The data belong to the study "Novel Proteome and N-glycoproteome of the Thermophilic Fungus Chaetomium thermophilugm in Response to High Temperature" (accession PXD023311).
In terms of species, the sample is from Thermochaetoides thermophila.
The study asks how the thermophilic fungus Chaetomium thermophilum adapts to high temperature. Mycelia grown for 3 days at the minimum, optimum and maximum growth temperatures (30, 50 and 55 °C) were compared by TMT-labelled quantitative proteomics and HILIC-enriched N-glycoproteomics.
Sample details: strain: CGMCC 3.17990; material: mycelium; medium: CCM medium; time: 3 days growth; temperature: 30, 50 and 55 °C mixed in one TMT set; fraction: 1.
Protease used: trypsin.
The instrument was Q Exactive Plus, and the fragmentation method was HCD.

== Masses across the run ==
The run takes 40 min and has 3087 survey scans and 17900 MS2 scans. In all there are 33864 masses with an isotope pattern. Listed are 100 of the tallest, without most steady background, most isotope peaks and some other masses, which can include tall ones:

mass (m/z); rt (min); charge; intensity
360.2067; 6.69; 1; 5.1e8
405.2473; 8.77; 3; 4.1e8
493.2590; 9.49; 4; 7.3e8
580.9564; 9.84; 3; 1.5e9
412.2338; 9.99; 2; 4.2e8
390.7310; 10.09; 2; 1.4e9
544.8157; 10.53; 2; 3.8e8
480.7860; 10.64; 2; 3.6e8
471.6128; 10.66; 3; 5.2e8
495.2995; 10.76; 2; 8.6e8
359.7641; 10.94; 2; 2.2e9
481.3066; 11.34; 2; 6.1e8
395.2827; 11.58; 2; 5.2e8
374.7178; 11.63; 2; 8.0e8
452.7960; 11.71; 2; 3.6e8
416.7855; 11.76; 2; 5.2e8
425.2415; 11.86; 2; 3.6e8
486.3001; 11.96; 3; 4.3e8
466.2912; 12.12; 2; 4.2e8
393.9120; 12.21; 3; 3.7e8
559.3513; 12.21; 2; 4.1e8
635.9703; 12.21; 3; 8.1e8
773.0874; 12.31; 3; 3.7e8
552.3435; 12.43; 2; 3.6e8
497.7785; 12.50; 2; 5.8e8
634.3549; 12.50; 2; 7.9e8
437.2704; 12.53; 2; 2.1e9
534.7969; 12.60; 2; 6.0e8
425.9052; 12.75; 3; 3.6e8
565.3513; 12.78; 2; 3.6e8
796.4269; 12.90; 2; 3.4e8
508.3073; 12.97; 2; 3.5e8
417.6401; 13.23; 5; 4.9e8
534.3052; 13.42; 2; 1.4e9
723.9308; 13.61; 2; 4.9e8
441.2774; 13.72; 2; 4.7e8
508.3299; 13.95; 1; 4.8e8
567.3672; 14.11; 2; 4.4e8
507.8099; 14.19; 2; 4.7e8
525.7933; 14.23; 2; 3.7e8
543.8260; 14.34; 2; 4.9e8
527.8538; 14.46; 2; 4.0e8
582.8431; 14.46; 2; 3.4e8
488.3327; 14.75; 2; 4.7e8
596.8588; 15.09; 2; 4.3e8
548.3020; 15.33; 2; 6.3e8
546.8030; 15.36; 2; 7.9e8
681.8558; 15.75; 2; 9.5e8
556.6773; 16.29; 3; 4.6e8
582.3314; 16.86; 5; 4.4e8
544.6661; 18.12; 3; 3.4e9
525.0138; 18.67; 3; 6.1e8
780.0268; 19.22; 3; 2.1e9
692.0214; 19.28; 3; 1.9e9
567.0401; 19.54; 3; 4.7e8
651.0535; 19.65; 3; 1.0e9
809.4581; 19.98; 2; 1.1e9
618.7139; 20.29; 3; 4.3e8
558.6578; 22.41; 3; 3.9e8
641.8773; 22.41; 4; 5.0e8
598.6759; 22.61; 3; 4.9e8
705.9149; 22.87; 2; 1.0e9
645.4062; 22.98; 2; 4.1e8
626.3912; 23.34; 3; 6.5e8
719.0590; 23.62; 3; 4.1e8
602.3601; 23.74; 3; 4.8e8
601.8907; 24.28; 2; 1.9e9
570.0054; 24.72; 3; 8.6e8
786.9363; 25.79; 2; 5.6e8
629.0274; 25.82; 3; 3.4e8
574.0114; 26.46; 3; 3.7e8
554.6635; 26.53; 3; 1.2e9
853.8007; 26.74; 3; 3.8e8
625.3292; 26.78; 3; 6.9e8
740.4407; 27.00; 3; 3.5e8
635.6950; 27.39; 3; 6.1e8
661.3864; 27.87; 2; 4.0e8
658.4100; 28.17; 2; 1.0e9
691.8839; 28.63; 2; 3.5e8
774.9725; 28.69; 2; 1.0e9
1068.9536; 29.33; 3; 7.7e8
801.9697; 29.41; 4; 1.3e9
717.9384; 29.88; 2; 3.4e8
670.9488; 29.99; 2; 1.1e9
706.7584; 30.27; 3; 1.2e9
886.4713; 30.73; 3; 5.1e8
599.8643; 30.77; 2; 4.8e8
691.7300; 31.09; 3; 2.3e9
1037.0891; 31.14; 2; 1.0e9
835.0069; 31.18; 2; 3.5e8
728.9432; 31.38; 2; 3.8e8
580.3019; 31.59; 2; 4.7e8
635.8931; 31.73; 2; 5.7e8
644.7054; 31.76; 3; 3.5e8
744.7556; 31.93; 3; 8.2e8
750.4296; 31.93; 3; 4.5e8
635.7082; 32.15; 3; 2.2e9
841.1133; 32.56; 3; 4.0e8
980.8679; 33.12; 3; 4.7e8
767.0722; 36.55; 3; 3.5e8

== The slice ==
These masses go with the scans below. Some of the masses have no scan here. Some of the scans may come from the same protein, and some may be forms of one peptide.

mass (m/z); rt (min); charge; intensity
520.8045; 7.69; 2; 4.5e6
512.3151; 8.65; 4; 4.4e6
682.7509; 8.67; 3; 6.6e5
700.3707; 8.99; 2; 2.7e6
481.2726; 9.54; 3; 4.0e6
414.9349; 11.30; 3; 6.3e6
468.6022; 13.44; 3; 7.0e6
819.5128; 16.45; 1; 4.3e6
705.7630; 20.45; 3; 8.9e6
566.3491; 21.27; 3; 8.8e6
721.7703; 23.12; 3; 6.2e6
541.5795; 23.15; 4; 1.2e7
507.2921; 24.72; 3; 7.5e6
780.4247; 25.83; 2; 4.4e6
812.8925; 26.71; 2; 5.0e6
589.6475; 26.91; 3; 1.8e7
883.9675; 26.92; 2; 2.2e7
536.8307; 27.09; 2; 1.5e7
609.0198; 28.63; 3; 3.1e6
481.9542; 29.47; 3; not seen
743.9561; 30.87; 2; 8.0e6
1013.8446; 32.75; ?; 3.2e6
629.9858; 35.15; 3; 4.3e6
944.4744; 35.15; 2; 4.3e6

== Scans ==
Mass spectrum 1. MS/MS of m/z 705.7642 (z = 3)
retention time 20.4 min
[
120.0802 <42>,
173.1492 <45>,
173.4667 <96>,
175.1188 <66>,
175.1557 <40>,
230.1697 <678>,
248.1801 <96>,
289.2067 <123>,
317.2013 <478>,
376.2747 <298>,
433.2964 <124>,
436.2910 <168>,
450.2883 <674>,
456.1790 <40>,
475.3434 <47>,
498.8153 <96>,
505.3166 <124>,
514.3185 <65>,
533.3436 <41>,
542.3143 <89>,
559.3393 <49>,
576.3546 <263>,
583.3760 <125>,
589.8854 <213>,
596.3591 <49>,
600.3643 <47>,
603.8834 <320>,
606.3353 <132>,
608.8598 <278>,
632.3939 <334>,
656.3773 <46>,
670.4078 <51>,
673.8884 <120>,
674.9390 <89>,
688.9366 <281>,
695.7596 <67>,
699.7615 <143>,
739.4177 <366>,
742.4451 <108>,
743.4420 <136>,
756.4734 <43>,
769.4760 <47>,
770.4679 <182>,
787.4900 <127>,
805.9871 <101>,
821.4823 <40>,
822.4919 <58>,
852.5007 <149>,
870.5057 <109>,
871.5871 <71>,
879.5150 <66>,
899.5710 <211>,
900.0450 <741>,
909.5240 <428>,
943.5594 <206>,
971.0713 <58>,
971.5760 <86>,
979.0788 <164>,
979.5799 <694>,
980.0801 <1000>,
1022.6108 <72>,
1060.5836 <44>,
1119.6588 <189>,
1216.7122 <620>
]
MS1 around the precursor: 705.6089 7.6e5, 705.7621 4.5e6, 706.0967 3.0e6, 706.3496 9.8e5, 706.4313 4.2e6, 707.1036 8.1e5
Fragment ions: nothing assigned
Matches: no peptide assigned

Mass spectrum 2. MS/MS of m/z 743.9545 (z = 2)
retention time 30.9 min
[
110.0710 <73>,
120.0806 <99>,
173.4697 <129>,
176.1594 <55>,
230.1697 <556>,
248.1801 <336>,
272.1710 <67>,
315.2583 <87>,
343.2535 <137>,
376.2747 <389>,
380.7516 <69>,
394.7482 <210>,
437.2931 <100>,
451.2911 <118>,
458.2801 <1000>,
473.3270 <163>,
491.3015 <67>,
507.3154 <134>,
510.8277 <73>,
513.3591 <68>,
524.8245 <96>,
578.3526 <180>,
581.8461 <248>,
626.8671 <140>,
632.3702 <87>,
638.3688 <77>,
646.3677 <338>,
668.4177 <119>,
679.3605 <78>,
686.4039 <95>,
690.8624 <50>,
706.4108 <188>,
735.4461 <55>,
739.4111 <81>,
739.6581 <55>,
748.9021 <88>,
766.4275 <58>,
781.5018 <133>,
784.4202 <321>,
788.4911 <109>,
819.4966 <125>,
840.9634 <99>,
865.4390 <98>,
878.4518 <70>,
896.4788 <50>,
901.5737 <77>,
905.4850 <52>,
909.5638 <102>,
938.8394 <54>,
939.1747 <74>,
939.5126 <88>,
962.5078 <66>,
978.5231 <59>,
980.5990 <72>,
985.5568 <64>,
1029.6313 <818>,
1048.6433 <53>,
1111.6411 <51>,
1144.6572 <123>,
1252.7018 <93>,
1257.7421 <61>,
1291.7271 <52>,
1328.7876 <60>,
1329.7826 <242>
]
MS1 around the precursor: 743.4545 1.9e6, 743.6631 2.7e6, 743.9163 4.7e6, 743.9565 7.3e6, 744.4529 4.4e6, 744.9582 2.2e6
Fragment ions: 376.2747 -> y1; 507.3154 -> y2; 578.3526 -> y3; 706.4108 -> y4; 819.4966 -> y5; 1029.6313 -> y7; 1144.6572 -> y8; 343.2535 -> b1; 458.2801 -> b2; 668.4177 -> b4; 781.5018 -> b5; 909.5638 -> b6; 980.5990 -> b7; 1111.6411 -> b8; 315.2583 -> a1; 735.4461 -> parent-NH3²⁺; 230.1697 -> intact tag
Matches:
1) [TMT6plex]-LDPLLQAMK[TMT6plex], high, 99%

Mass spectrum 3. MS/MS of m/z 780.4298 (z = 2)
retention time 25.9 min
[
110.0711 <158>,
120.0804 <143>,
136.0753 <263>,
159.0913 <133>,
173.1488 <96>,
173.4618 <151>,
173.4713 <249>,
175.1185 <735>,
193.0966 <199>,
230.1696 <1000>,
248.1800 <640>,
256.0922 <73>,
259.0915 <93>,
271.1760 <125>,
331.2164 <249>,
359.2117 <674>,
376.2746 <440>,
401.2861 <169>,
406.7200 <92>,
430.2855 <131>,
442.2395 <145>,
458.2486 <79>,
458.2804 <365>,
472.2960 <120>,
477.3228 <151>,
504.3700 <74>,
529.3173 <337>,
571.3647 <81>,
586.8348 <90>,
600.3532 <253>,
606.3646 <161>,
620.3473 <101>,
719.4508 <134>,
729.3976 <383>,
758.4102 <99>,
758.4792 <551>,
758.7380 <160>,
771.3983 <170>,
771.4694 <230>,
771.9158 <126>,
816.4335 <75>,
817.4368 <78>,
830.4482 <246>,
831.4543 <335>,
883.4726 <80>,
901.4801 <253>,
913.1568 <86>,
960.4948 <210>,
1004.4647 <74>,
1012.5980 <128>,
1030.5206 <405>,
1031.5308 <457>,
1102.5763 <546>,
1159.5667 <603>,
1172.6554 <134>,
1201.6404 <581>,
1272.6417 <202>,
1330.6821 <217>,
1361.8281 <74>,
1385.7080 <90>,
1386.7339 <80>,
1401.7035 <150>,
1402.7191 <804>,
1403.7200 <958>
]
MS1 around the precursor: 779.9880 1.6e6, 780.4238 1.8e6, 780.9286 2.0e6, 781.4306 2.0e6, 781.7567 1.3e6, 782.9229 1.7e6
Fragment ions: 175.1185 -> y1; 401.2861 -> y3; 831.4543 -> y7; 960.4948 -> y8; 1031.5308 -> y9; 1102.5763 -> y10; 1201.6404 -> y11; 359.2117 -> b1; 458.2804 -> b2; 529.3173 -> b3; 600.3532 -> b4; 729.3976 -> b5; 830.4482 -> b6; 901.4801 -> b7; 1030.5206 -> b8; 1159.5667 -> b9; 1272.6417 -> b10; 271.1760 -> y2-NH3; 883.4726 -> b7-H2O; 331.2164 -> a1; 430.2855 -> a2; 771.9158 -> parent-NH3²⁺; 259.0915 -> EE internal; 230.1696 -> intact tag
Matches:
1) [TMT6plex]-EVAAETAEEILR, high, 99%

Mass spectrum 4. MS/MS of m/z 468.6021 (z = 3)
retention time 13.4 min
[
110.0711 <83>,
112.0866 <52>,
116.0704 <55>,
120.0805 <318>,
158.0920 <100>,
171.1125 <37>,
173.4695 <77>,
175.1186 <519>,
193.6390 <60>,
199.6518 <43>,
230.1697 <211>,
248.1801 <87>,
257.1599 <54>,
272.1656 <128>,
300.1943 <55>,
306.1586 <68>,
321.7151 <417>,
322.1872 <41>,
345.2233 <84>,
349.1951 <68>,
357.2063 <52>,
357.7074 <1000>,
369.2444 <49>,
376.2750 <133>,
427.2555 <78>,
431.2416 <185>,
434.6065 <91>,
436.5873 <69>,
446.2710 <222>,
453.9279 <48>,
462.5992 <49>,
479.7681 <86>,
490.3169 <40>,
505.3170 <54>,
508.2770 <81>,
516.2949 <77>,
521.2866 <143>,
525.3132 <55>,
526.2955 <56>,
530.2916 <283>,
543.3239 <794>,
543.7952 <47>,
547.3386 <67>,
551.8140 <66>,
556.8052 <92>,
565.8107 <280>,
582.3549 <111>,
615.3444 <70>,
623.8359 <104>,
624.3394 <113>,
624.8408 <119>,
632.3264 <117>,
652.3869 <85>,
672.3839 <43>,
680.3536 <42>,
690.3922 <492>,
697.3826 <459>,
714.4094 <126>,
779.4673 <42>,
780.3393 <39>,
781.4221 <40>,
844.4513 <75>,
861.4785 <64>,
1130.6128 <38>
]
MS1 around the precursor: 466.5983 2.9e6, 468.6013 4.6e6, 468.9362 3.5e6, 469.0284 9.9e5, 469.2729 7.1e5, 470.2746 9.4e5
Fragment ions: 175.1186 -> y1; 345.2233 -> y3; 446.2710 -> y4; 543.3239 -> y5; 272.1656 -> y5²⁺; 690.3922 -> y6; 193.6390 -> b1²⁺; 300.1943 -> b3²⁺; 714.4094 -> b4; 357.7074 -> b4²⁺; 861.4785 -> b5; 431.2416 -> b5²⁺; 479.7681 -> b6²⁺; 530.2916 -> b7²⁺; 1130.6128 -> b8; 565.8107 -> b8²⁺; 615.3444 -> b9²⁺; 158.0920 -> y1-NH3; 257.1599 -> y2-NH3; 525.3132 -> y5-H2O; 526.2955 -> y5-NH3; 672.3839 -> y6-H2O; 582.3549 -> b3-NH3; 697.3826 -> b4-NH3; 349.1951 -> b4-NH3²⁺; 844.4513 -> b5-NH3; 521.2866 -> b7-H2O²⁺; 556.8052 -> b8-H2O²⁺; 462.5992 -> parent-H2O³⁺; 171.1125 -> AV internal; 112.0866 -> R-NH3 immonium; 120.0805 -> F immonium; 230.1697 -> intact tag
Matches:
1) [TMT6plex]-RVNDFPTAVR, high, 99%

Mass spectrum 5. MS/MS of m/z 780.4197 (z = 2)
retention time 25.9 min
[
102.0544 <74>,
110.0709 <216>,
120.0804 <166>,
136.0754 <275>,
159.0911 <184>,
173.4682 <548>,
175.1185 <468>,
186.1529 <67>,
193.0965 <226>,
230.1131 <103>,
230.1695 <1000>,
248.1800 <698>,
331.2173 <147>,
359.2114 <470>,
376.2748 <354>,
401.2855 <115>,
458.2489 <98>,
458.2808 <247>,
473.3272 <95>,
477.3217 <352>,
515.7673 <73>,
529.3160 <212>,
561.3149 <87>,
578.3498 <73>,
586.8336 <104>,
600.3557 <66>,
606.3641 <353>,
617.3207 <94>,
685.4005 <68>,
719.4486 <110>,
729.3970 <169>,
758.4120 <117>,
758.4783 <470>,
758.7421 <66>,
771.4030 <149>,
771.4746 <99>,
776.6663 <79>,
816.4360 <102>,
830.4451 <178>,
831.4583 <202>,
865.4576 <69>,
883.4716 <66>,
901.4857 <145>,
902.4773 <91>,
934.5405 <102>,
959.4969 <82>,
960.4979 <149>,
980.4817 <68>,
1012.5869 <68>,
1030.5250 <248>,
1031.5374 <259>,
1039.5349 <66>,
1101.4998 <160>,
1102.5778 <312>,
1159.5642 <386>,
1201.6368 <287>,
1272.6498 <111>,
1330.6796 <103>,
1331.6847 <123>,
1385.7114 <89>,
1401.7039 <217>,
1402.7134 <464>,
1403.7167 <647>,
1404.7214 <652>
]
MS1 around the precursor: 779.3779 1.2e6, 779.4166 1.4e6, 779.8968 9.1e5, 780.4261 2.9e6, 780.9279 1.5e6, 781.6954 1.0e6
Same precursor as scan 3 and at about the same time. The peaks in common include scan 3's b10, y1, y3, y7, y8, y9, y10 and y11.
Fragment ions: 175.1185 -> y1; 401.2855 -> y3; 831.4583 -> y7; 960.4979 -> y8; 1031.5374 -> y9; 1102.5778 -> y10; 1201.6368 -> y11; 359.2114 -> b1; 458.2808 -> b2; 529.3160 -> b3; 600.3557 -> b4; 729.3970 -> b5; 830.4451 -> b6; 901.4857 -> b7; 1030.5250 -> b8; 1159.5642 -> b9; 1272.6498 -> b10; 883.4716 -> b7-H2O; 331.2173 -> a1; 102.0544 -> E immonium; 230.1695 -> intact tag
Matches:
1) [TMT6plex]-EVAAETAEEILR, fairly high, 90%

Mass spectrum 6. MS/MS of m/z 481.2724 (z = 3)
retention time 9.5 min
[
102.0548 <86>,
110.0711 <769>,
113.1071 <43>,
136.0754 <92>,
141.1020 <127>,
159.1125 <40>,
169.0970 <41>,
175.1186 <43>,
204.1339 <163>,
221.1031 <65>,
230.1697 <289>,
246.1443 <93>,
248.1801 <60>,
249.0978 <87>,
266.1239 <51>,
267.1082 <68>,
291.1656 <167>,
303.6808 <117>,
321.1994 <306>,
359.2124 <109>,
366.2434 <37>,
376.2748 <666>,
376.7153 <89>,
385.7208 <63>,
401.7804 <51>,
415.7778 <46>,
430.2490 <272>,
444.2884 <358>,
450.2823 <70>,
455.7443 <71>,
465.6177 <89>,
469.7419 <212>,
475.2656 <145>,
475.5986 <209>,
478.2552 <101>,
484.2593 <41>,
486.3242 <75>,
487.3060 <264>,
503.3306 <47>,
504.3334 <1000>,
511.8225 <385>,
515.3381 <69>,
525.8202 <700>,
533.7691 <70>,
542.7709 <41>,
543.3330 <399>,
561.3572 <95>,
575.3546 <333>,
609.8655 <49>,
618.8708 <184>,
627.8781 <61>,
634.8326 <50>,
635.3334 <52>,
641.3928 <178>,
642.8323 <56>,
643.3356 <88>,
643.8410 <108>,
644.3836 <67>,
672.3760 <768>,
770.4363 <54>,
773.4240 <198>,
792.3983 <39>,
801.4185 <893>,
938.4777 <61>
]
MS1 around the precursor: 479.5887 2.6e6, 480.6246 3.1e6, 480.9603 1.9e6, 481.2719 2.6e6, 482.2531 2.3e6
Fragment ions: 376.2748 -> y1; 504.3334 -> y2; 641.3928 -> y3; 321.1994 -> y3²⁺; 770.4363 -> y4; 385.7208 -> y4²⁺; 359.2124 -> b1; 430.2490 -> b2; 543.3330 -> b3; 672.3760 -> b4; 801.4185 -> b5; 938.4777 -> b6; 469.7419 -> b6²⁺; 533.7691 -> b7²⁺; 486.3242 -> y2-H2O; 487.3060 -> y2-NH3; 376.7153 -> y4-H2O²⁺; 515.3381 -> a3; 644.3836 -> a4; 773.4240 -> a5; 475.2656 -> parent-H2O³⁺; 475.5986 -> parent-NH3³⁺; 249.0978 -> EH-H2O internal; 266.1239 -> HQ internal; 267.1082 -> EH internal; 102.0548 -> E immonium; 110.0711 -> H immonium; 230.1697 -> intact tag
Matches:
1) [TMT6plex]-EALEEHQK[TMT6plex], high, 99%

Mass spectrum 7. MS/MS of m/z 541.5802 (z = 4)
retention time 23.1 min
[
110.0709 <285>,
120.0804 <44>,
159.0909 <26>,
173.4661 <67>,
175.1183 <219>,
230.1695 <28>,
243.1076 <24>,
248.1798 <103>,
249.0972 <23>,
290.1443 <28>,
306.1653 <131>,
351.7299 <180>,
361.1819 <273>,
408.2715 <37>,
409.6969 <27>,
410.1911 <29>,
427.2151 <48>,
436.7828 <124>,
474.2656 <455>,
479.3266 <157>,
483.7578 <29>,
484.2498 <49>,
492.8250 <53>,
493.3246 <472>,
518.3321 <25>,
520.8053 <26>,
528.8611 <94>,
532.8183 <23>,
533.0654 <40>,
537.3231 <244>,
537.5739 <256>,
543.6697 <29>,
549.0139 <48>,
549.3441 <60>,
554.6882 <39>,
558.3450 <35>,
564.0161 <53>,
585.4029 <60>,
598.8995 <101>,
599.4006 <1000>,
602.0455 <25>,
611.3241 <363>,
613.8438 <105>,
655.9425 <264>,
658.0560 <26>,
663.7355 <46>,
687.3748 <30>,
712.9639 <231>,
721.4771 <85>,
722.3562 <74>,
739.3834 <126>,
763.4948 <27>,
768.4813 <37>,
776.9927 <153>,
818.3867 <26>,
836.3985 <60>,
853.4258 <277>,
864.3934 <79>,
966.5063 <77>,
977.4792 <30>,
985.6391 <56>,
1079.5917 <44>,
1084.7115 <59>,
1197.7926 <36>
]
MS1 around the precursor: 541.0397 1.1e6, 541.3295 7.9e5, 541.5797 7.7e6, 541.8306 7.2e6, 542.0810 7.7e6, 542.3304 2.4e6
Fragment ions: 175.1183 -> y1; 290.1443 -> y2; 361.1819 -> y3; 474.2656 -> y4; 611.3241 -> y5; 306.1653 -> y5²⁺; 739.3834 -> y6; 853.4258 -> y7; 427.2151 -> y7²⁺; 966.5063 -> y8; 483.7578 -> y8²⁺; 1079.5917 -> y9; 351.7299 -> b2²⁺; 408.2715 -> b3²⁺; 436.7828 -> b4²⁺; 985.6391 -> b5; 493.3246 -> b5²⁺; 1084.7115 -> b6; 1197.7926 -> b7; 599.4006 -> b7²⁺; 655.9425 -> b8²⁺; 712.9639 -> b9²⁺; 776.9927 -> b10²⁺; 564.0161 -> b11³⁺; 663.7355 -> b14³⁺; 722.3562 -> y6-NH3; 836.3985 -> y7-NH3; 768.4813 -> b10-NH3²⁺; 537.3231 -> parent-NH3⁴⁺; 243.1076 -> NQ internal; 110.0709 -> H immonium; 230.1695 -> intact tag; 537.5739 -> parent-NH3⁴⁺ iso1
Matches:
1) [TMT6plex]-K[TMT6plex]DIGIVLINQHIADR, high, 99%

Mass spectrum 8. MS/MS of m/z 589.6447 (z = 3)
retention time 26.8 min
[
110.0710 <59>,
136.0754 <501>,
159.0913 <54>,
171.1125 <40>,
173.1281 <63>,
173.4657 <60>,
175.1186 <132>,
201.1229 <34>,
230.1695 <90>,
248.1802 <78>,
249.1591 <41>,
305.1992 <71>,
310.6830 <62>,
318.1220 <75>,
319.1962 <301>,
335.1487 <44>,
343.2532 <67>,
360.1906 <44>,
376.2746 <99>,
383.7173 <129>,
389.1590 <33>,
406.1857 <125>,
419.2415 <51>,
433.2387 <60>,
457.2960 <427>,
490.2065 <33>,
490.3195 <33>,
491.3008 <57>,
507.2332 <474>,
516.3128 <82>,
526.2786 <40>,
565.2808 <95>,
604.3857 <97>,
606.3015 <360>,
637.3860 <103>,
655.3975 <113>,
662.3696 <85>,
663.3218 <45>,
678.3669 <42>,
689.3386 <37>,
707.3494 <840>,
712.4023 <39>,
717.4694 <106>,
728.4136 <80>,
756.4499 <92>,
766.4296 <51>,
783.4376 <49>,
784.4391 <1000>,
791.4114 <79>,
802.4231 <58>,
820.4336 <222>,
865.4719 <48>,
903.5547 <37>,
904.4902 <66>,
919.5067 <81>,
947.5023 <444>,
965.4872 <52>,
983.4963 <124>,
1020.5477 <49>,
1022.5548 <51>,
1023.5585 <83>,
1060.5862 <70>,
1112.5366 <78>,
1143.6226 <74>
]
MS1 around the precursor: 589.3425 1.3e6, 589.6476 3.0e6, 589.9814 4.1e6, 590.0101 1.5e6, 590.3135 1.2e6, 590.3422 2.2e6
Fragment ions: 175.1186 -> y1; 335.1487 -> y2; 406.1857 -> y3; 507.2332 -> y4; 606.3015 -> y5; 707.3494 -> y6; 820.4336 -> y7; 983.4963 -> y8; 1112.5366 -> y9; 343.2532 -> b1; 457.2960 -> b2; 655.3975 -> b4; 784.4391 -> b5; 947.5023 -> b6; 1060.5862 -> b7; 318.1220 -> y2-NH3; 389.1590 -> y3-NH3; 490.2065 -> y4-NH3; 689.3386 -> y6-H2O; 802.4231 -> y7-H2O; 965.4872 -> y8-H2O; 637.3860 -> b4-H2O; 766.4296 -> b5-H2O; 1143.6226 -> b8-H2O; 919.5067 -> a6; 173.1281 -> TV-CO internal; 201.1229 -> TV internal; 136.0754 -> Y immonium; 230.1695 -> intact tag
Matches:
1) [TMT6plex]-LNPTEYLTVTAC[Carbamidomethyl]R, high, 99%

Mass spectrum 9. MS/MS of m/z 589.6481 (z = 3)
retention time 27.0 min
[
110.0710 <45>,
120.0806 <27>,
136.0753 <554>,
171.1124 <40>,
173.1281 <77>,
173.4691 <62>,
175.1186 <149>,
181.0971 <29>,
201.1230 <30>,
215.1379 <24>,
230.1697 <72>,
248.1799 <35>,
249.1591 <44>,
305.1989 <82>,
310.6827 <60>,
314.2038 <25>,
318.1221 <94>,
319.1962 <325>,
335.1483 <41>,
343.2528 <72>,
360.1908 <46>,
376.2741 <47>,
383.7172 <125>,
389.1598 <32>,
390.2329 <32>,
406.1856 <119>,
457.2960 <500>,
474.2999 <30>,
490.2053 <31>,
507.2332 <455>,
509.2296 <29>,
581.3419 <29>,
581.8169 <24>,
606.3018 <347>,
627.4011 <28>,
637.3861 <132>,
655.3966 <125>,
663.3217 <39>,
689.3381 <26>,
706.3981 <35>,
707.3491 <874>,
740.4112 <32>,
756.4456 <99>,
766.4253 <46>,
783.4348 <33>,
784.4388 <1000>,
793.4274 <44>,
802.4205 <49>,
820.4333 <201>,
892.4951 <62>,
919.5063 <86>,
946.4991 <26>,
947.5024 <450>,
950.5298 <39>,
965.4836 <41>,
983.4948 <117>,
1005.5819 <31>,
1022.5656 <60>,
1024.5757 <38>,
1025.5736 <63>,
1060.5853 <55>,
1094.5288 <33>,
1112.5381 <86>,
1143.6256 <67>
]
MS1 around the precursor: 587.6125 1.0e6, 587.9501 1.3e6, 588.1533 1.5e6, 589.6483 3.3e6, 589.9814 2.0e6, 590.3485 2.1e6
The same precursor as scan 8 and at about the same time. Recurring here: scan 8's y2, y3, y4, y5, y6, y7, y8 and y9.
Fragment ions: 175.1186 -> y1; 335.1483 -> y2; 406.1856 -> y3; 507.2332 -> y4; 606.3018 -> y5; 707.3491 -> y6; 820.4333 -> y7; 983.4948 -> y8; 1112.5381 -> y9; 343.2528 -> b1; 457.2960 -> b2; 655.3966 -> b4; 784.4388 -> b5; 947.5024 -> b6; 1060.5853 -> b7; 318.1221 -> y2-NH3; 389.1598 -> y3-NH3; 490.2053 -> y4-NH3; 689.3381 -> y6-H2O; 802.4205 -> y7-H2O; 965.4836 -> y8-H2O; 1094.5288 -> y9-H2O; 637.3861 -> b4-H2O; 766.4253 -> b5-H2O; 1143.6256 -> b8-H2O; 627.4011 -> a4; 756.4456 -> a5; 919.5063 -> a6; 173.1281 -> TV-CO internal; 201.1230 -> TV internal; 215.1379 -> LT internal; 136.0753 -> Y immonium; 230.1697 -> intact tag
Matches:
1) [TMT6plex]-LNPTEYLTVTAC[Carbamidomethyl]R, high, 99%

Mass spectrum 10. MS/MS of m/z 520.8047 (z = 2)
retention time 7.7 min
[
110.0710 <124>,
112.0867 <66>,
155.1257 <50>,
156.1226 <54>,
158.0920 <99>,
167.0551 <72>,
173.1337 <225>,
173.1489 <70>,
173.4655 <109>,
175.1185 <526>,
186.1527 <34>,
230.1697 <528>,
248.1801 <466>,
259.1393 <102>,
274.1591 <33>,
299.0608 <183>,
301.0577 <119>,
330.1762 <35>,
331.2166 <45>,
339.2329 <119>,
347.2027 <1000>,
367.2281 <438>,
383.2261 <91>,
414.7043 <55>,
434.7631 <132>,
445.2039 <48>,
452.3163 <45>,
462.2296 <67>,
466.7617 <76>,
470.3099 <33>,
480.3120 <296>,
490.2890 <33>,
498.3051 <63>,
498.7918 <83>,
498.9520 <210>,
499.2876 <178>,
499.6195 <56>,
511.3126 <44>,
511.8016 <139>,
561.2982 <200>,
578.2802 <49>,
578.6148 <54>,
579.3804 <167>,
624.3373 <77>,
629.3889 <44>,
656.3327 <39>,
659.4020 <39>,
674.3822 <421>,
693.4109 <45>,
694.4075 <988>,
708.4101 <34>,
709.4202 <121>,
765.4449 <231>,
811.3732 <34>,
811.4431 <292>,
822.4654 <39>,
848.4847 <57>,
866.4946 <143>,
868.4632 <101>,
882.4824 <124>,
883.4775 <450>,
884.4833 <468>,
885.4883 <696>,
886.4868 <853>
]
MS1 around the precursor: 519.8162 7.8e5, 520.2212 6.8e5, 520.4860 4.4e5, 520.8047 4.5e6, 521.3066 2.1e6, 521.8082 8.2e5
Fragment ions: 175.1185 -> y1; 347.2027 -> y3; 462.2296 -> y4; 561.2982 -> y5; 674.3822 -> y6; 367.2281 -> b1; 480.3120 -> b2; 579.3804 -> b3; 694.4075 -> b4; 765.4449 -> b5; 383.2261 -> b5²⁺; 866.4946 -> b6; 158.0920 -> y1-NH3; 259.1393 -> y2-NH3; 330.1762 -> y3-NH3; 445.2039 -> y4-NH3; 848.4847 -> b6-H2O; 339.2329 -> a1; 452.3163 -> a2; 511.8016 -> parent-H2O²⁺; 110.0710 -> H immonium; 112.0867 -> R-NH3 immonium; 230.1697 -> intact tag
Matches:
1) [TMT6plex]-HIVDATR, high, 99%

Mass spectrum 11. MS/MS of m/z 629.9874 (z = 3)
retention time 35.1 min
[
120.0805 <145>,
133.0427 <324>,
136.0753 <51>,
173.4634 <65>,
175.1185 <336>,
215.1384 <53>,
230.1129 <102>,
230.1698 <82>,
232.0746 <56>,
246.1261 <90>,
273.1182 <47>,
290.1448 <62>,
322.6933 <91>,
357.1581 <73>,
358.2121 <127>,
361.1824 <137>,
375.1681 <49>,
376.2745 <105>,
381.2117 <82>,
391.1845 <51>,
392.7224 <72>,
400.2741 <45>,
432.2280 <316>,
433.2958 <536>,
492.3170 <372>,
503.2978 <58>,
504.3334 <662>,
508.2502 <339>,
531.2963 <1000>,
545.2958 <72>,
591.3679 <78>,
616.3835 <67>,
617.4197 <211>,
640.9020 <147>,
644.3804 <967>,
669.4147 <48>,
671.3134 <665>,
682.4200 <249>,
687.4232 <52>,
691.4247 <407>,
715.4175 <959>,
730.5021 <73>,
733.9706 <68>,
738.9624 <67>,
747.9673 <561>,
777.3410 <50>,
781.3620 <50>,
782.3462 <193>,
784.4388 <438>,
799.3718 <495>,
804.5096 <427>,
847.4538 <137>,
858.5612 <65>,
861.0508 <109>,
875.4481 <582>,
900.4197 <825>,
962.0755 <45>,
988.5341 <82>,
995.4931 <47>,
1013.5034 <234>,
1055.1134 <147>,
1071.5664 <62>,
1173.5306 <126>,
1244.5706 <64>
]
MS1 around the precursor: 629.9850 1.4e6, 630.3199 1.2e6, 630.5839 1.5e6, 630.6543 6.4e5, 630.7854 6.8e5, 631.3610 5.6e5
Fragment ions: 175.1185 -> y1; 290.1448 -> y2; 361.1824 -> y3; 508.2502 -> y4; 671.3134 -> y5; 799.3718 -> y6; 900.4197 -> y7; 1013.5034 -> y8; 1173.5306 -> y9; 1244.5706 -> y10; 432.2280 -> b2; 531.2963 -> b3; 644.3804 -> b4; 715.4175 -> b5; 875.4481 -> b6; 988.5341 -> b7; 273.1182 -> y2-NH3; 781.3620 -> y6-H2O; 782.3462 -> y6-NH3; 391.1845 -> y6-H2O²⁺; 995.4931 -> y8-H2O; 1071.5664 -> b8-H2O; 503.2978 -> a3; 616.3835 -> a4; 687.4232 -> a5; 847.4538 -> a6; 215.1384 -> LT internal; 230.1129 -> TQ internal; 232.0746 -> AC[Carbamidomethyl] internal; 357.1581 -> C[Carbamidomethyl]LT-H2O internal; 375.1681 -> C[Carbamidomethyl]LT internal; 120.0805 -> F immonium; 133.0427 -> C(cam) immonium; 136.0753 -> Y immonium; 230.1698 -> intact tag
Matches:
1) [TMT6plex]-SDVIAC[Carbamidomethyl]LTQYFADR, high, 99%

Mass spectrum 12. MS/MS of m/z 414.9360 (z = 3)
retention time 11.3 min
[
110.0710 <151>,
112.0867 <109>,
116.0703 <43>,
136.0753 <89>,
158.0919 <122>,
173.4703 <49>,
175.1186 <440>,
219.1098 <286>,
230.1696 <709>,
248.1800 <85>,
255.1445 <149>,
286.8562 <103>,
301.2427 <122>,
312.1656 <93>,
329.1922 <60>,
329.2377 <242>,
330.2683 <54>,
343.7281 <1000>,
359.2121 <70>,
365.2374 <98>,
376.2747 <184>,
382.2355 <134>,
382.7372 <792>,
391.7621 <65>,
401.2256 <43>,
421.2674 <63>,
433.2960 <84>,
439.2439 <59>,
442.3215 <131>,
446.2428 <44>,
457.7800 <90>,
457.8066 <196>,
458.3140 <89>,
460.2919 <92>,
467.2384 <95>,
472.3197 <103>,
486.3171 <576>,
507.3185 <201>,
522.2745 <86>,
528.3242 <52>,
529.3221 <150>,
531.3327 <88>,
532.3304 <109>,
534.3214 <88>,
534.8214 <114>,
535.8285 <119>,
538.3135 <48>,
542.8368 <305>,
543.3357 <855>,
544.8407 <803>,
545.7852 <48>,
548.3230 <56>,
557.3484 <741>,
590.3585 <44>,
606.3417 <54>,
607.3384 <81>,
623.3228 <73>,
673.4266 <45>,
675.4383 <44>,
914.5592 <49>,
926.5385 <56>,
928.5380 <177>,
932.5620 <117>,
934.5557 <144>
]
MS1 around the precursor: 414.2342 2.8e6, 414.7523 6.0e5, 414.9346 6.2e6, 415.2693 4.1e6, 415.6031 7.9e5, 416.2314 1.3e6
Fragment ions: 175.1186 -> y1; 329.1922 -> y3; 343.7281 -> y4²⁺; 914.5592 -> y6; 457.7800 -> y6²⁺; 329.2377 -> b1; 442.3215 -> b2; 557.3484 -> b3; 457.8066 -> b4²⁺; 486.3171 -> b5²⁺; 158.0919 -> y1-NH3; 255.1445 -> y2-NH3; 312.1656 -> y3-NH3; 301.2427 -> a1; 112.0867 -> R-NH3 immonium; 230.1696 -> intact tag
Matches:
1) [TMT6plex]-VIDK[TMT6plex]GPR, high, 99%

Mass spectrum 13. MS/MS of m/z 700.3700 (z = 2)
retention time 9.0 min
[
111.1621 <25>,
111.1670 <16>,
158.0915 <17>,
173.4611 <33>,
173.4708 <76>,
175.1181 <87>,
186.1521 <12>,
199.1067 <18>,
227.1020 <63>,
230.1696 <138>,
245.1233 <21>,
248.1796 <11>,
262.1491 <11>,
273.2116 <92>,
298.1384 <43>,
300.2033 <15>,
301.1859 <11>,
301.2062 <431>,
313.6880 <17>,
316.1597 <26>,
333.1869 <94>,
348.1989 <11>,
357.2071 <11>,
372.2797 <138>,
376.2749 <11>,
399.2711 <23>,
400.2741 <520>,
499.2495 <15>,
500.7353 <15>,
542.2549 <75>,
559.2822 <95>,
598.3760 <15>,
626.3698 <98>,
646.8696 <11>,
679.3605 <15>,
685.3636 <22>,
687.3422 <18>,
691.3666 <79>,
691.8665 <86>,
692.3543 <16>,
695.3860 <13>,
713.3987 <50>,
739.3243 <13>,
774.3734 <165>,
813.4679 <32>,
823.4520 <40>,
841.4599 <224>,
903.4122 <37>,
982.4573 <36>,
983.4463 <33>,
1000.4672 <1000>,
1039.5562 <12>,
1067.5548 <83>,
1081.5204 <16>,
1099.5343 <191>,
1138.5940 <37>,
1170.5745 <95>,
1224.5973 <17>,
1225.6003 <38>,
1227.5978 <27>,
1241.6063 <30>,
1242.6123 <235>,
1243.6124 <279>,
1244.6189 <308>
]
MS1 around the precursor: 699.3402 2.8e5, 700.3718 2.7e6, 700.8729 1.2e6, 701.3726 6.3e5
Fragment ions: 175.1181 -> y1; 262.1491 -> y2; 333.1869 -> y3; 559.2822 -> y5; 687.3422 -> y6; 774.3734 -> y7; 903.4122 -> y8; 1000.4672 -> y9; 500.7353 -> y9²⁺; 1099.5343 -> y10; 301.2062 -> b1; 400.2741 -> b2; 626.3698 -> b4; 713.3987 -> b5; 841.4599 -> b6; 1067.5548 -> b8; 1138.5940 -> b9; 158.0915 -> y1-NH3; 245.1233 -> y2-NH3; 316.1597 -> y3-NH3; 542.2549 -> y5-NH3; 982.4573 -> y9-H2O; 983.4463 -> y9-NH3; 1081.5204 -> y10-H2O; 695.3860 -> b5-H2O; 823.4520 -> b6-H2O; 273.2116 -> a1; 372.2797 -> a2; 598.3760 -> a4; 813.4679 -> a6; 1039.5562 -> a8; 691.3666 -> parent-H2O²⁺; 199.1067 -> PE-CO internal; 227.1020 -> PE internal; 298.1384 -> PEA internal; 230.1696 -> intact tag; 691.8665 -> parent-H2O²⁺ iso1
Matches:
1) [TMT6plex]-AVPESQPEASR, high, 99%

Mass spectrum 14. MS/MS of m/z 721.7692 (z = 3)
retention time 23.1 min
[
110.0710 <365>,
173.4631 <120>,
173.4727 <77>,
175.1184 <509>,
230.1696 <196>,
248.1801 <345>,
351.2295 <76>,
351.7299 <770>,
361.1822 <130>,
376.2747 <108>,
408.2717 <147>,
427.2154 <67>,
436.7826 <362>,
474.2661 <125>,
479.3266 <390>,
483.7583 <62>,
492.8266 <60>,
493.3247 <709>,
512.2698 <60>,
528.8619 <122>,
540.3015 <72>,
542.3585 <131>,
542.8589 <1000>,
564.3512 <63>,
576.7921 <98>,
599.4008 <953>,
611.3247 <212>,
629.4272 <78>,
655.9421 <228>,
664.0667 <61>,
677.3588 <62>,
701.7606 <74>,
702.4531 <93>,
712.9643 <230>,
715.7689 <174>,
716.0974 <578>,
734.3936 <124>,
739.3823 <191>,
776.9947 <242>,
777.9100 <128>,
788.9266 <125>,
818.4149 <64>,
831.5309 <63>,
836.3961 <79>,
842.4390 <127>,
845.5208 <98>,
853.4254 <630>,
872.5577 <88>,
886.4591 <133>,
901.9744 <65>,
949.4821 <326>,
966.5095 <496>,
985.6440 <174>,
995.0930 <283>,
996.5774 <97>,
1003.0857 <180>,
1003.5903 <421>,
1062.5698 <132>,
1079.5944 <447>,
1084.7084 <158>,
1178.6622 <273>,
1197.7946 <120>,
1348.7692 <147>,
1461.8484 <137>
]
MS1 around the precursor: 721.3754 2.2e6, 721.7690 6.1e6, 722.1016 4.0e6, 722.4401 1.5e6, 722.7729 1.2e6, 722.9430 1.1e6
Same neutral mass as scan 7, at another charge and at about the same time. The peaks in common include scan 7's y4, y5, y6, y7, y7²⁺, y8, y8²⁺ and y9.
Fragment ions: 175.1184 -> y1; 361.1822 -> y3; 474.2661 -> y4; 611.3247 -> y5; 739.3823 -> y6; 853.4254 -> y7; 427.2154 -> y7²⁺; 966.5095 -> y8; 483.7583 -> y8²⁺; 1079.5944 -> y9; 540.3015 -> y9²⁺; 1178.6622 -> y10; 1348.7692 -> y12; 1461.8484 -> y13; 702.4531 -> b2; 351.7299 -> b2²⁺; 408.2717 -> b3²⁺; 872.5577 -> b4; 436.7826 -> b4²⁺; 985.6440 -> b5; 493.3247 -> b5²⁺; 1084.7084 -> b6; 542.8589 -> b6²⁺; 1197.7946 -> b7; 599.4008 -> b7²⁺; 655.9421 -> b8²⁺; 712.9643 -> b9²⁺; 776.9947 -> b10²⁺; 845.5208 -> b11²⁺; 995.0930 -> b14²⁺; 836.3961 -> y7-NH3; 949.4821 -> y8-NH3; 1062.5698 -> y9-NH3; 715.7689 -> parent-H2O³⁺; 716.0974 -> parent-NH3³⁺; 110.0710 -> H immonium; 230.1696 -> intact tag
Matches:
1) [TMT6plex]-K[TMT6plex]DIGIVLINQHIADR, high, 99%

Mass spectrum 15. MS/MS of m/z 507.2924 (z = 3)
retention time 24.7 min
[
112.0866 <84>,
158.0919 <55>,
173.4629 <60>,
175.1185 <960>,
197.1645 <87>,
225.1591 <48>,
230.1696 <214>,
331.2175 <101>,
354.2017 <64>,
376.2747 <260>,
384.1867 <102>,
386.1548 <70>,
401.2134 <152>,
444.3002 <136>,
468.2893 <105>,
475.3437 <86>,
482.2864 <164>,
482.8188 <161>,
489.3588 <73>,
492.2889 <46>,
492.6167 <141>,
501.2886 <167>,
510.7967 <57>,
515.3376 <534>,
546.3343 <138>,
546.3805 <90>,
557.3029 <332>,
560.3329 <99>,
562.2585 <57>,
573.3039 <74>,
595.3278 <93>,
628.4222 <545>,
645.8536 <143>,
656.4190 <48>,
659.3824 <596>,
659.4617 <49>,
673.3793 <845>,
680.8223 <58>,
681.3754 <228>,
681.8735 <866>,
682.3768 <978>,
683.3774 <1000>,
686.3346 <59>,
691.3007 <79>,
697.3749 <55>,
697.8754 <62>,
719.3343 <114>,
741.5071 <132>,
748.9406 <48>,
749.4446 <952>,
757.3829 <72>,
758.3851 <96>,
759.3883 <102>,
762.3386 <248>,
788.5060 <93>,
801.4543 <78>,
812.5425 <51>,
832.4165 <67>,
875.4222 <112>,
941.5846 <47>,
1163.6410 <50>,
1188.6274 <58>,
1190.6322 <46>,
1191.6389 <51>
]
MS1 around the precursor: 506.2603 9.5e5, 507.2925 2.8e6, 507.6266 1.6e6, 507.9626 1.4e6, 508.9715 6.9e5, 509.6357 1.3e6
Fragment ions: nothing assigned
Matches: unknown

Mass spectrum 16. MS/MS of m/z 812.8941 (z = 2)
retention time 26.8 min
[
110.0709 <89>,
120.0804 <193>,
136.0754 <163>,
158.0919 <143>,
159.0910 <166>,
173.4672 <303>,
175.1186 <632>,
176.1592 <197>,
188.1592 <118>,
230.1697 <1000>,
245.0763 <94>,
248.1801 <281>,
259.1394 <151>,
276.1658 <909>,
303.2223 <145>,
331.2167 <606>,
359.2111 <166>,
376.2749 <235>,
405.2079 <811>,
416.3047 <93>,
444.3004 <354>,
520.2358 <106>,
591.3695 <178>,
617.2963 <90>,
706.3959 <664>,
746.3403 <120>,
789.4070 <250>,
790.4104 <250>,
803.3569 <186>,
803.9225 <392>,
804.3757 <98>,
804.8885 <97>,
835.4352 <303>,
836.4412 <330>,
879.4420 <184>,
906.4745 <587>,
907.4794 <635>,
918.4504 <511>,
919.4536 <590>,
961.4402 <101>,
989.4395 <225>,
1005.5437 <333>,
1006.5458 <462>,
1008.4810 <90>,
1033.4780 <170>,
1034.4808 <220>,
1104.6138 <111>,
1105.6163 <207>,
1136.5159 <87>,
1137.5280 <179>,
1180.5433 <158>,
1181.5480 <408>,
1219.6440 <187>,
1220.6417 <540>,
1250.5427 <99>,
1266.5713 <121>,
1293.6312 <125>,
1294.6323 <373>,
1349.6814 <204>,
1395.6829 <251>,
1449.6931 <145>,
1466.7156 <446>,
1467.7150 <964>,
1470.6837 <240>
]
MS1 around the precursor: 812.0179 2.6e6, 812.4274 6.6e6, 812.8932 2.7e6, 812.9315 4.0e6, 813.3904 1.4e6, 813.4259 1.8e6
Fragment ions: 175.1186 -> y1; 879.4420 -> y7; 1008.4810 -> y8; 1137.5280 -> y9; 1266.5713 -> y10; 359.2111 -> b1; 617.2963 -> b3; 746.3403 -> b4; 803.3569 -> b5; 989.4395 -> b6; 1136.5159 -> b7; 1250.5427 -> b8; 158.0919 -> y1-NH3; 331.2167 -> a1; 961.4402 -> a6; 804.3757 -> parent-NH3²⁺; 120.0804 -> F immonium; 159.0910 -> W immonium; 230.1697 -> intact tag
Matches:
1) [TMT6plex]-EEEEGWFNLSR, high, 99%
Likely interfering peptide: [TMT6plex]-TLFDEAVVDETR, charge 2, m/z 812.42; its peaks: 276.1658 -> y2; 405.2079 -> y3; 444.3004 -> b2; 520.2358 -> y4; 591.3695 -> b3; 706.3959 -> b4; 789.4070 -> y7; 835.4352 -> b5; 906.4745 -> b6; 918.4504 -> y8; 1005.5437 -> b7; 1033.4780 -> y9; 1104.6138 -> b8; 1180.5433 -> y10; 1219.6440 -> b9; 1293.6312 -> y11

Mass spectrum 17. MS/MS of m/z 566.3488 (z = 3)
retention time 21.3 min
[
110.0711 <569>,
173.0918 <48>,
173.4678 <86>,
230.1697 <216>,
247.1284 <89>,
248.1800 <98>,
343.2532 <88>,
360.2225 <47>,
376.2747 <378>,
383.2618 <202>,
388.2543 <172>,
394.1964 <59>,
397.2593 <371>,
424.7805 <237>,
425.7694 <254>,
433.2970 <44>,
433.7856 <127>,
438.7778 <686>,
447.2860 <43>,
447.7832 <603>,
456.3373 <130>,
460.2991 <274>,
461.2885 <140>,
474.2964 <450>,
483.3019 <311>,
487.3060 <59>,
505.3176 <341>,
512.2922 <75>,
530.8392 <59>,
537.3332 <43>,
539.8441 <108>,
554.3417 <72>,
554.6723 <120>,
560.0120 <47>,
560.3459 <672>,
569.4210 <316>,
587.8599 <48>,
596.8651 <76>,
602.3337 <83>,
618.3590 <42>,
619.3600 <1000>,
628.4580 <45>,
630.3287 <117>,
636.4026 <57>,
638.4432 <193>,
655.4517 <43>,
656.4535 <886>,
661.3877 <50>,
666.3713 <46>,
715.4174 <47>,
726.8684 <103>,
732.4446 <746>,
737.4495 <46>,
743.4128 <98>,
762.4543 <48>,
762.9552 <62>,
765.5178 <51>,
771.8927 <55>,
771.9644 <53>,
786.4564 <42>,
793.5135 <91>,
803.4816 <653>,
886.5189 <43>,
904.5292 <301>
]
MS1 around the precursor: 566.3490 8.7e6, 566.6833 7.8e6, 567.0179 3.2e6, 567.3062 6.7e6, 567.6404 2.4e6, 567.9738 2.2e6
Fragment ions: 376.2747 -> y1; 505.3176 -> y2; 619.3600 -> y3; 732.4446 -> y4; 803.4816 -> y5; 904.5292 -> y6; 343.2532 -> b1; 456.3373 -> b2; 569.4210 -> b3; 656.4535 -> b4; 793.5135 -> b5; 397.2593 -> b5²⁺; 447.7832 -> b6²⁺; 483.3019 -> b7²⁺; 539.8441 -> b8²⁺; 596.8651 -> b9²⁺; 661.3877 -> b10²⁺; 487.3060 -> y2-H2O; 602.3337 -> y3-NH3; 715.4174 -> y4-NH3; 786.4564 -> y5-NH3; 886.5189 -> y6-H2O; 512.2922 -> y7-H2O²⁺; 638.4432 -> b4-H2O; 388.2543 -> b5-H2O²⁺; 438.7778 -> b6-H2O²⁺; 474.2964 -> b7-H2O²⁺; 530.8392 -> b8-H2O²⁺; 587.8599 -> b9-H2O²⁺; 628.4580 -> a4; 765.5178 -> a5; 560.3459 -> parent-H2O³⁺; 173.0918 -> TA internal; 110.0711 -> H immonium; 230.1697 -> intact tag
Matches:
1) [TMT6plex]-LLLSHTALNEK[TMT6plex], high, 99%

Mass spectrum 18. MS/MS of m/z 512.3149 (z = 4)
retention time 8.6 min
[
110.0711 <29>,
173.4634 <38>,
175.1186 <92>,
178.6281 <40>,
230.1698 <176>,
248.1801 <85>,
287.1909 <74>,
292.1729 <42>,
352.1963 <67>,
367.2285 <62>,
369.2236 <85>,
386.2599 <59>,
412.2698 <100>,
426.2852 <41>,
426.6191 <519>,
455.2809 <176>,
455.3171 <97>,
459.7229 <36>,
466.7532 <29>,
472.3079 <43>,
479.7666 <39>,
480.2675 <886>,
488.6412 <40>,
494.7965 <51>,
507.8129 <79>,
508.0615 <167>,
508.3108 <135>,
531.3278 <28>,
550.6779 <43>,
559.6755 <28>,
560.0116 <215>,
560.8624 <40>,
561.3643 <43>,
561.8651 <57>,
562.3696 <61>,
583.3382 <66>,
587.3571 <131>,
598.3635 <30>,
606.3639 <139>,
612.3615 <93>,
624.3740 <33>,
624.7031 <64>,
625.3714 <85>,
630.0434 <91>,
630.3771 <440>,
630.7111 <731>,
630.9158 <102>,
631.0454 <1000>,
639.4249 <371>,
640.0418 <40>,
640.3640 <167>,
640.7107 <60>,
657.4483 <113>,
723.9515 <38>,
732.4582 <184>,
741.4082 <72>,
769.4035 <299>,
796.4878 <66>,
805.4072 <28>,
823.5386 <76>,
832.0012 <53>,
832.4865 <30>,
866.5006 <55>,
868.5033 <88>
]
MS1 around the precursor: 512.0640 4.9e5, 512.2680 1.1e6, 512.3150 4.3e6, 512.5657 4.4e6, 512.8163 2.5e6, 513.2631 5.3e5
Fragment ions: 175.1186 -> y1; 369.2236 -> y3; 823.5386 -> y5; 412.2698 -> y5²⁺; 639.4249 -> y7²⁺; 426.6191 -> y7³⁺; 732.4582 -> y9²⁺; 488.6412 -> y9³⁺; 796.4878 -> y10²⁺; 531.3278 -> y10³⁺; 832.0012 -> y11²⁺; 587.3571 -> y12³⁺; 287.1909 -> b1; 455.2809 -> b3; 583.3382 -> b4; 640.3640 -> b5; 769.4035 -> b6; 612.3615 -> b8²⁺; 560.0116 -> b10³⁺; 352.1963 -> y3-NH3; 630.9158 -> y7-NH3²⁺; 741.4082 -> a6; 507.8129 -> parent-H2O⁴⁺; 508.0615 -> parent-NH3⁴⁺; 230.1698 -> intact tag; 508.3108 -> parent-NH3⁴⁺ iso1
Matches:
1) [TMT6plex]-GPAQGEPK[TMT6plex]PK[TMT6plex]PPR, high, 99%

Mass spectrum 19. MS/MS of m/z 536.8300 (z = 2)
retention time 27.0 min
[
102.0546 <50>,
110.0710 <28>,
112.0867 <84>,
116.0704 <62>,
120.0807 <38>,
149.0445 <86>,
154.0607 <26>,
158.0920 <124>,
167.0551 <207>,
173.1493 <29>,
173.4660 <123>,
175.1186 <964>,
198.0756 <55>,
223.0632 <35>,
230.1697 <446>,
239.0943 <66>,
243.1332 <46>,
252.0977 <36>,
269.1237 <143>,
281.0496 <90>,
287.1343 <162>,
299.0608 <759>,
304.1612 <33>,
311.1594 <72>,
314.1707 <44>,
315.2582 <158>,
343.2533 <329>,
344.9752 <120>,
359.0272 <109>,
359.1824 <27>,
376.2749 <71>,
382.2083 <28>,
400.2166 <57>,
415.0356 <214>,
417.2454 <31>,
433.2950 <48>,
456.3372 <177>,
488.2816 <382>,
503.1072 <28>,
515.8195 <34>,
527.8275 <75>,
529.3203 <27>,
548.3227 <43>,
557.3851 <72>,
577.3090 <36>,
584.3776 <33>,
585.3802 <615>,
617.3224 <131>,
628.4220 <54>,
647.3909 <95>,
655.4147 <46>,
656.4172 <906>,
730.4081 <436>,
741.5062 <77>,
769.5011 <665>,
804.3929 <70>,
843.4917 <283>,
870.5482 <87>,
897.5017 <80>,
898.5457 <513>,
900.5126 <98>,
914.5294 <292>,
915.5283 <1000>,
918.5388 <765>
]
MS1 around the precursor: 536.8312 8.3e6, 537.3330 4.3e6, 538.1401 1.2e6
Fragment ions: 175.1186 -> y1; 304.1612 -> y2; 417.2454 -> y3; 488.2816 -> y4; 617.3224 -> y5; 730.4081 -> y6; 343.2533 -> b1; 456.3372 -> b2; 585.3802 -> b3; 656.4172 -> b4; 769.5011 -> b5; 898.5457 -> b6; 158.0920 -> y1-NH3; 287.1343 -> y2-NH3; 400.2166 -> y3-NH3; 315.2582 -> a1; 557.3851 -> a3; 628.4220 -> a4; 741.5062 -> a5; 870.5482 -> a6; 527.8275 -> parent-H2O²⁺; 243.1332 -> LE internal; 314.1707 -> LEA internal; 102.0546 -> E immonium; 112.0867 -> R-NH3 immonium; 230.1697 -> intact tag
Matches:
1) [TMT6plex]-LLEALER, high, 99%

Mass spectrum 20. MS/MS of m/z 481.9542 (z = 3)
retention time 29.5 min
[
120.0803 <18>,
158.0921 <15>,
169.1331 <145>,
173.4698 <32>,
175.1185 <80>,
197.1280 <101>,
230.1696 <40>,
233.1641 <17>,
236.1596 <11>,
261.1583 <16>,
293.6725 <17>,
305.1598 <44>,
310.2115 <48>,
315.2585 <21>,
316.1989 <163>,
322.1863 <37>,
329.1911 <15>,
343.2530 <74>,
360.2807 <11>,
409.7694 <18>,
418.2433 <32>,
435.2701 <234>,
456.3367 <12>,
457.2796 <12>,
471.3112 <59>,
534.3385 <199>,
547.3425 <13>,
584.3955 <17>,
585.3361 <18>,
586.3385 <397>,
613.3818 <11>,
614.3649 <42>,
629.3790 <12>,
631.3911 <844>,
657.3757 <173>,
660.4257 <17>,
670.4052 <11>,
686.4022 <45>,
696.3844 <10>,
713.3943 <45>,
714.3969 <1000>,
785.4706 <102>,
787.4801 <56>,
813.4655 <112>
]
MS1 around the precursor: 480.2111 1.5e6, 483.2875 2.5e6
Fragment ions: 175.1185 -> y1; 322.1863 -> y2; 435.2701 -> y3; 534.3385 -> y4; 631.3911 -> y5; 316.1989 -> y5²⁺; 787.4801 -> y7; 343.2530 -> b1; 471.3112 -> b2; 586.3385 -> b3; 657.3757 -> b4; 714.3969 -> b5; 813.4655 -> b6; 158.0921 -> y1-NH3; 305.1598 -> y2-NH3; 418.2433 -> y3-NH3; 614.3649 -> y5-NH3; 696.3844 -> b5-H2O; 315.2585 -> a1; 629.3790 -> a4; 686.4022 -> a5; 785.4706 -> a6; 169.1331 -> VP-CO internal; 197.1280 -> VP internal; 233.1641 -> LF-CO internal; 261.1583 -> LF internal; 310.2115 -> PVL internal; 457.2796 -> PVLF internal; 120.0803 -> F immonium; 230.1696 -> intact tag
Matches:
1) [TMT6plex]-LQDAGVPVLFR, high, 99%

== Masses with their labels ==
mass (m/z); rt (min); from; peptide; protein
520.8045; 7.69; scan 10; [TMT6plex]-HIVDATR; tRNA (adenine(58)-N(1))-methyltransferase non-catalytic subunit TRM6 (G0S3F1)
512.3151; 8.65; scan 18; [TMT6plex]-GPAQGEPK[TMT6plex]PK[TMT6plex]PPR; Ribosomal protein S15-like protein (G0RYF8)
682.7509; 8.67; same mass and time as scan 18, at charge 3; [TMT6plex]-GPAQGEPK[TMT6plex]PK[TMT6plex]PPR; Ribosomal protein S15-like protein (G0RYF8)
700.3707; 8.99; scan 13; [TMT6plex]-AVPESQPEASR; SH3 domain-containing protein (G0S6X7)
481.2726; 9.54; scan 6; [TMT6plex]-EALEEHQK[TMT6plex]; Ribosomal protein S15-like protein (G0RYF8)
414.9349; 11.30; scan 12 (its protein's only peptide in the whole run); [TMT6plex]-VIDK[TMT6plex]GPR; Folic acid synthesis protein FOL1 (G0S8M7) (rests on one peptide)
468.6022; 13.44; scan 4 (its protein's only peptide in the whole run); [TMT6plex]-RVNDFPTAVR; Cytochrome c oxidase subunit 6, mitochondrial (G0S7J7) (rests on one peptide)
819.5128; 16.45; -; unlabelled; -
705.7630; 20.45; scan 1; unlabelled; -
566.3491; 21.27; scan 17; [TMT6plex]-LLLSHTALNEK[TMT6plex]; tRNA (adenine(58)-N(1))-methyltransferase non-catalytic subunit TRM6 (G0S3F1)
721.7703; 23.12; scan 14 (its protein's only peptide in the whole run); [TMT6plex]-K[TMT6plex]DIGIVLINQHIADR; V-type proton ATPase subunit F (G0S3R8) (rests on one peptide)
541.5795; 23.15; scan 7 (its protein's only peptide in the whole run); [TMT6plex]-K[TMT6plex]DIGIVLINQHIADR; V-type proton ATPase subunit F (G0S3R8) (rests on one peptide)
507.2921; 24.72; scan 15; unlabelled; -
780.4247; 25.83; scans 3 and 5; [TMT6plex]-EVAAETAEEILR; SH3 domain-containing protein (G0S6X7)
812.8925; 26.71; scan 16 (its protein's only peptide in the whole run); [TMT6plex]-EEEEGWFNLSR; Protein transport protein SFT2 (G0S0G4) (rests on one peptide)
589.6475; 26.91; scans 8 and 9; [TMT6plex]-LNPTEYLTVTAC[Carbamidomethyl]R; Uncharacterized protein (G0S647)
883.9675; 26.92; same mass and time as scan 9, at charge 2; [TMT6plex]-LNPTEYLTVTAC[Carbamidomethyl]R; Uncharacterized protein (G0S647)
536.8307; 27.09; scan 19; [TMT6plex]-LLEALER; Uncharacterized protein (G0S647)
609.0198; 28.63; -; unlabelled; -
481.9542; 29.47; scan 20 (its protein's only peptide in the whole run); [TMT6plex]-LQDAGVPVLFR; Uncharacterized protein (G0S0U0) (rests on one peptide)
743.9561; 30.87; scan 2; [TMT6plex]-LDPLLQAMK[TMT6plex]; asparagine--tRNA ligase (G0S2F5)
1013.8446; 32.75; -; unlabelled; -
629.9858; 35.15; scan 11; [TMT6plex]-SDVIAC[Carbamidomethyl]LTQYFADR; asparagine--tRNA ligase (G0S2F5)
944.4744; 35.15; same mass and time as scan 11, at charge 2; [TMT6plex]-SDVIAC[Carbamidomethyl]LTQYFADR; asparagine--tRNA ligase (G0S2F5)

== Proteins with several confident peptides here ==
- Scans 2 and 11: 2 peptides of asparagine--tRNA ligase (CTHT_0017050, G0S2F5, Chaetomium thermophilum). These scans cover residues 164-177 and 444-452 of its 513 residues.
- Scans 3, 5 and 13: 2 peptides of SH3 domain-containing protein (CTHT_0027230, G0S6X7, Chaetomium thermophilum). These scans cover residues 44-55 and 820-830 of its 1016 residues.
- Scans 6 and 18: 2 peptides of Ribosomal protein S15-like protein (CTHT_0006540, G0RYF8, Chaetomium thermophilum). These scans cover residues 157-164 and 214-226 of its 311 residues.
- Scans 8, 9 and 19: 2 peptides of Uncharacterized protein (CTHT_0034160, G0S647, Chaetomium thermophilum). These scans cover residues 168-180 and 392-398 of its 686 residues.
- Scans 10 and 17: 2 peptides of tRNA (adenine(58)-N(1))-methyltransferase non-catalytic subunit TRM6 (CTHT_0020790, G0S3F1, Chaetomium thermophilum). These scans cover residues 165-175 and 451-457 of its 622 residues.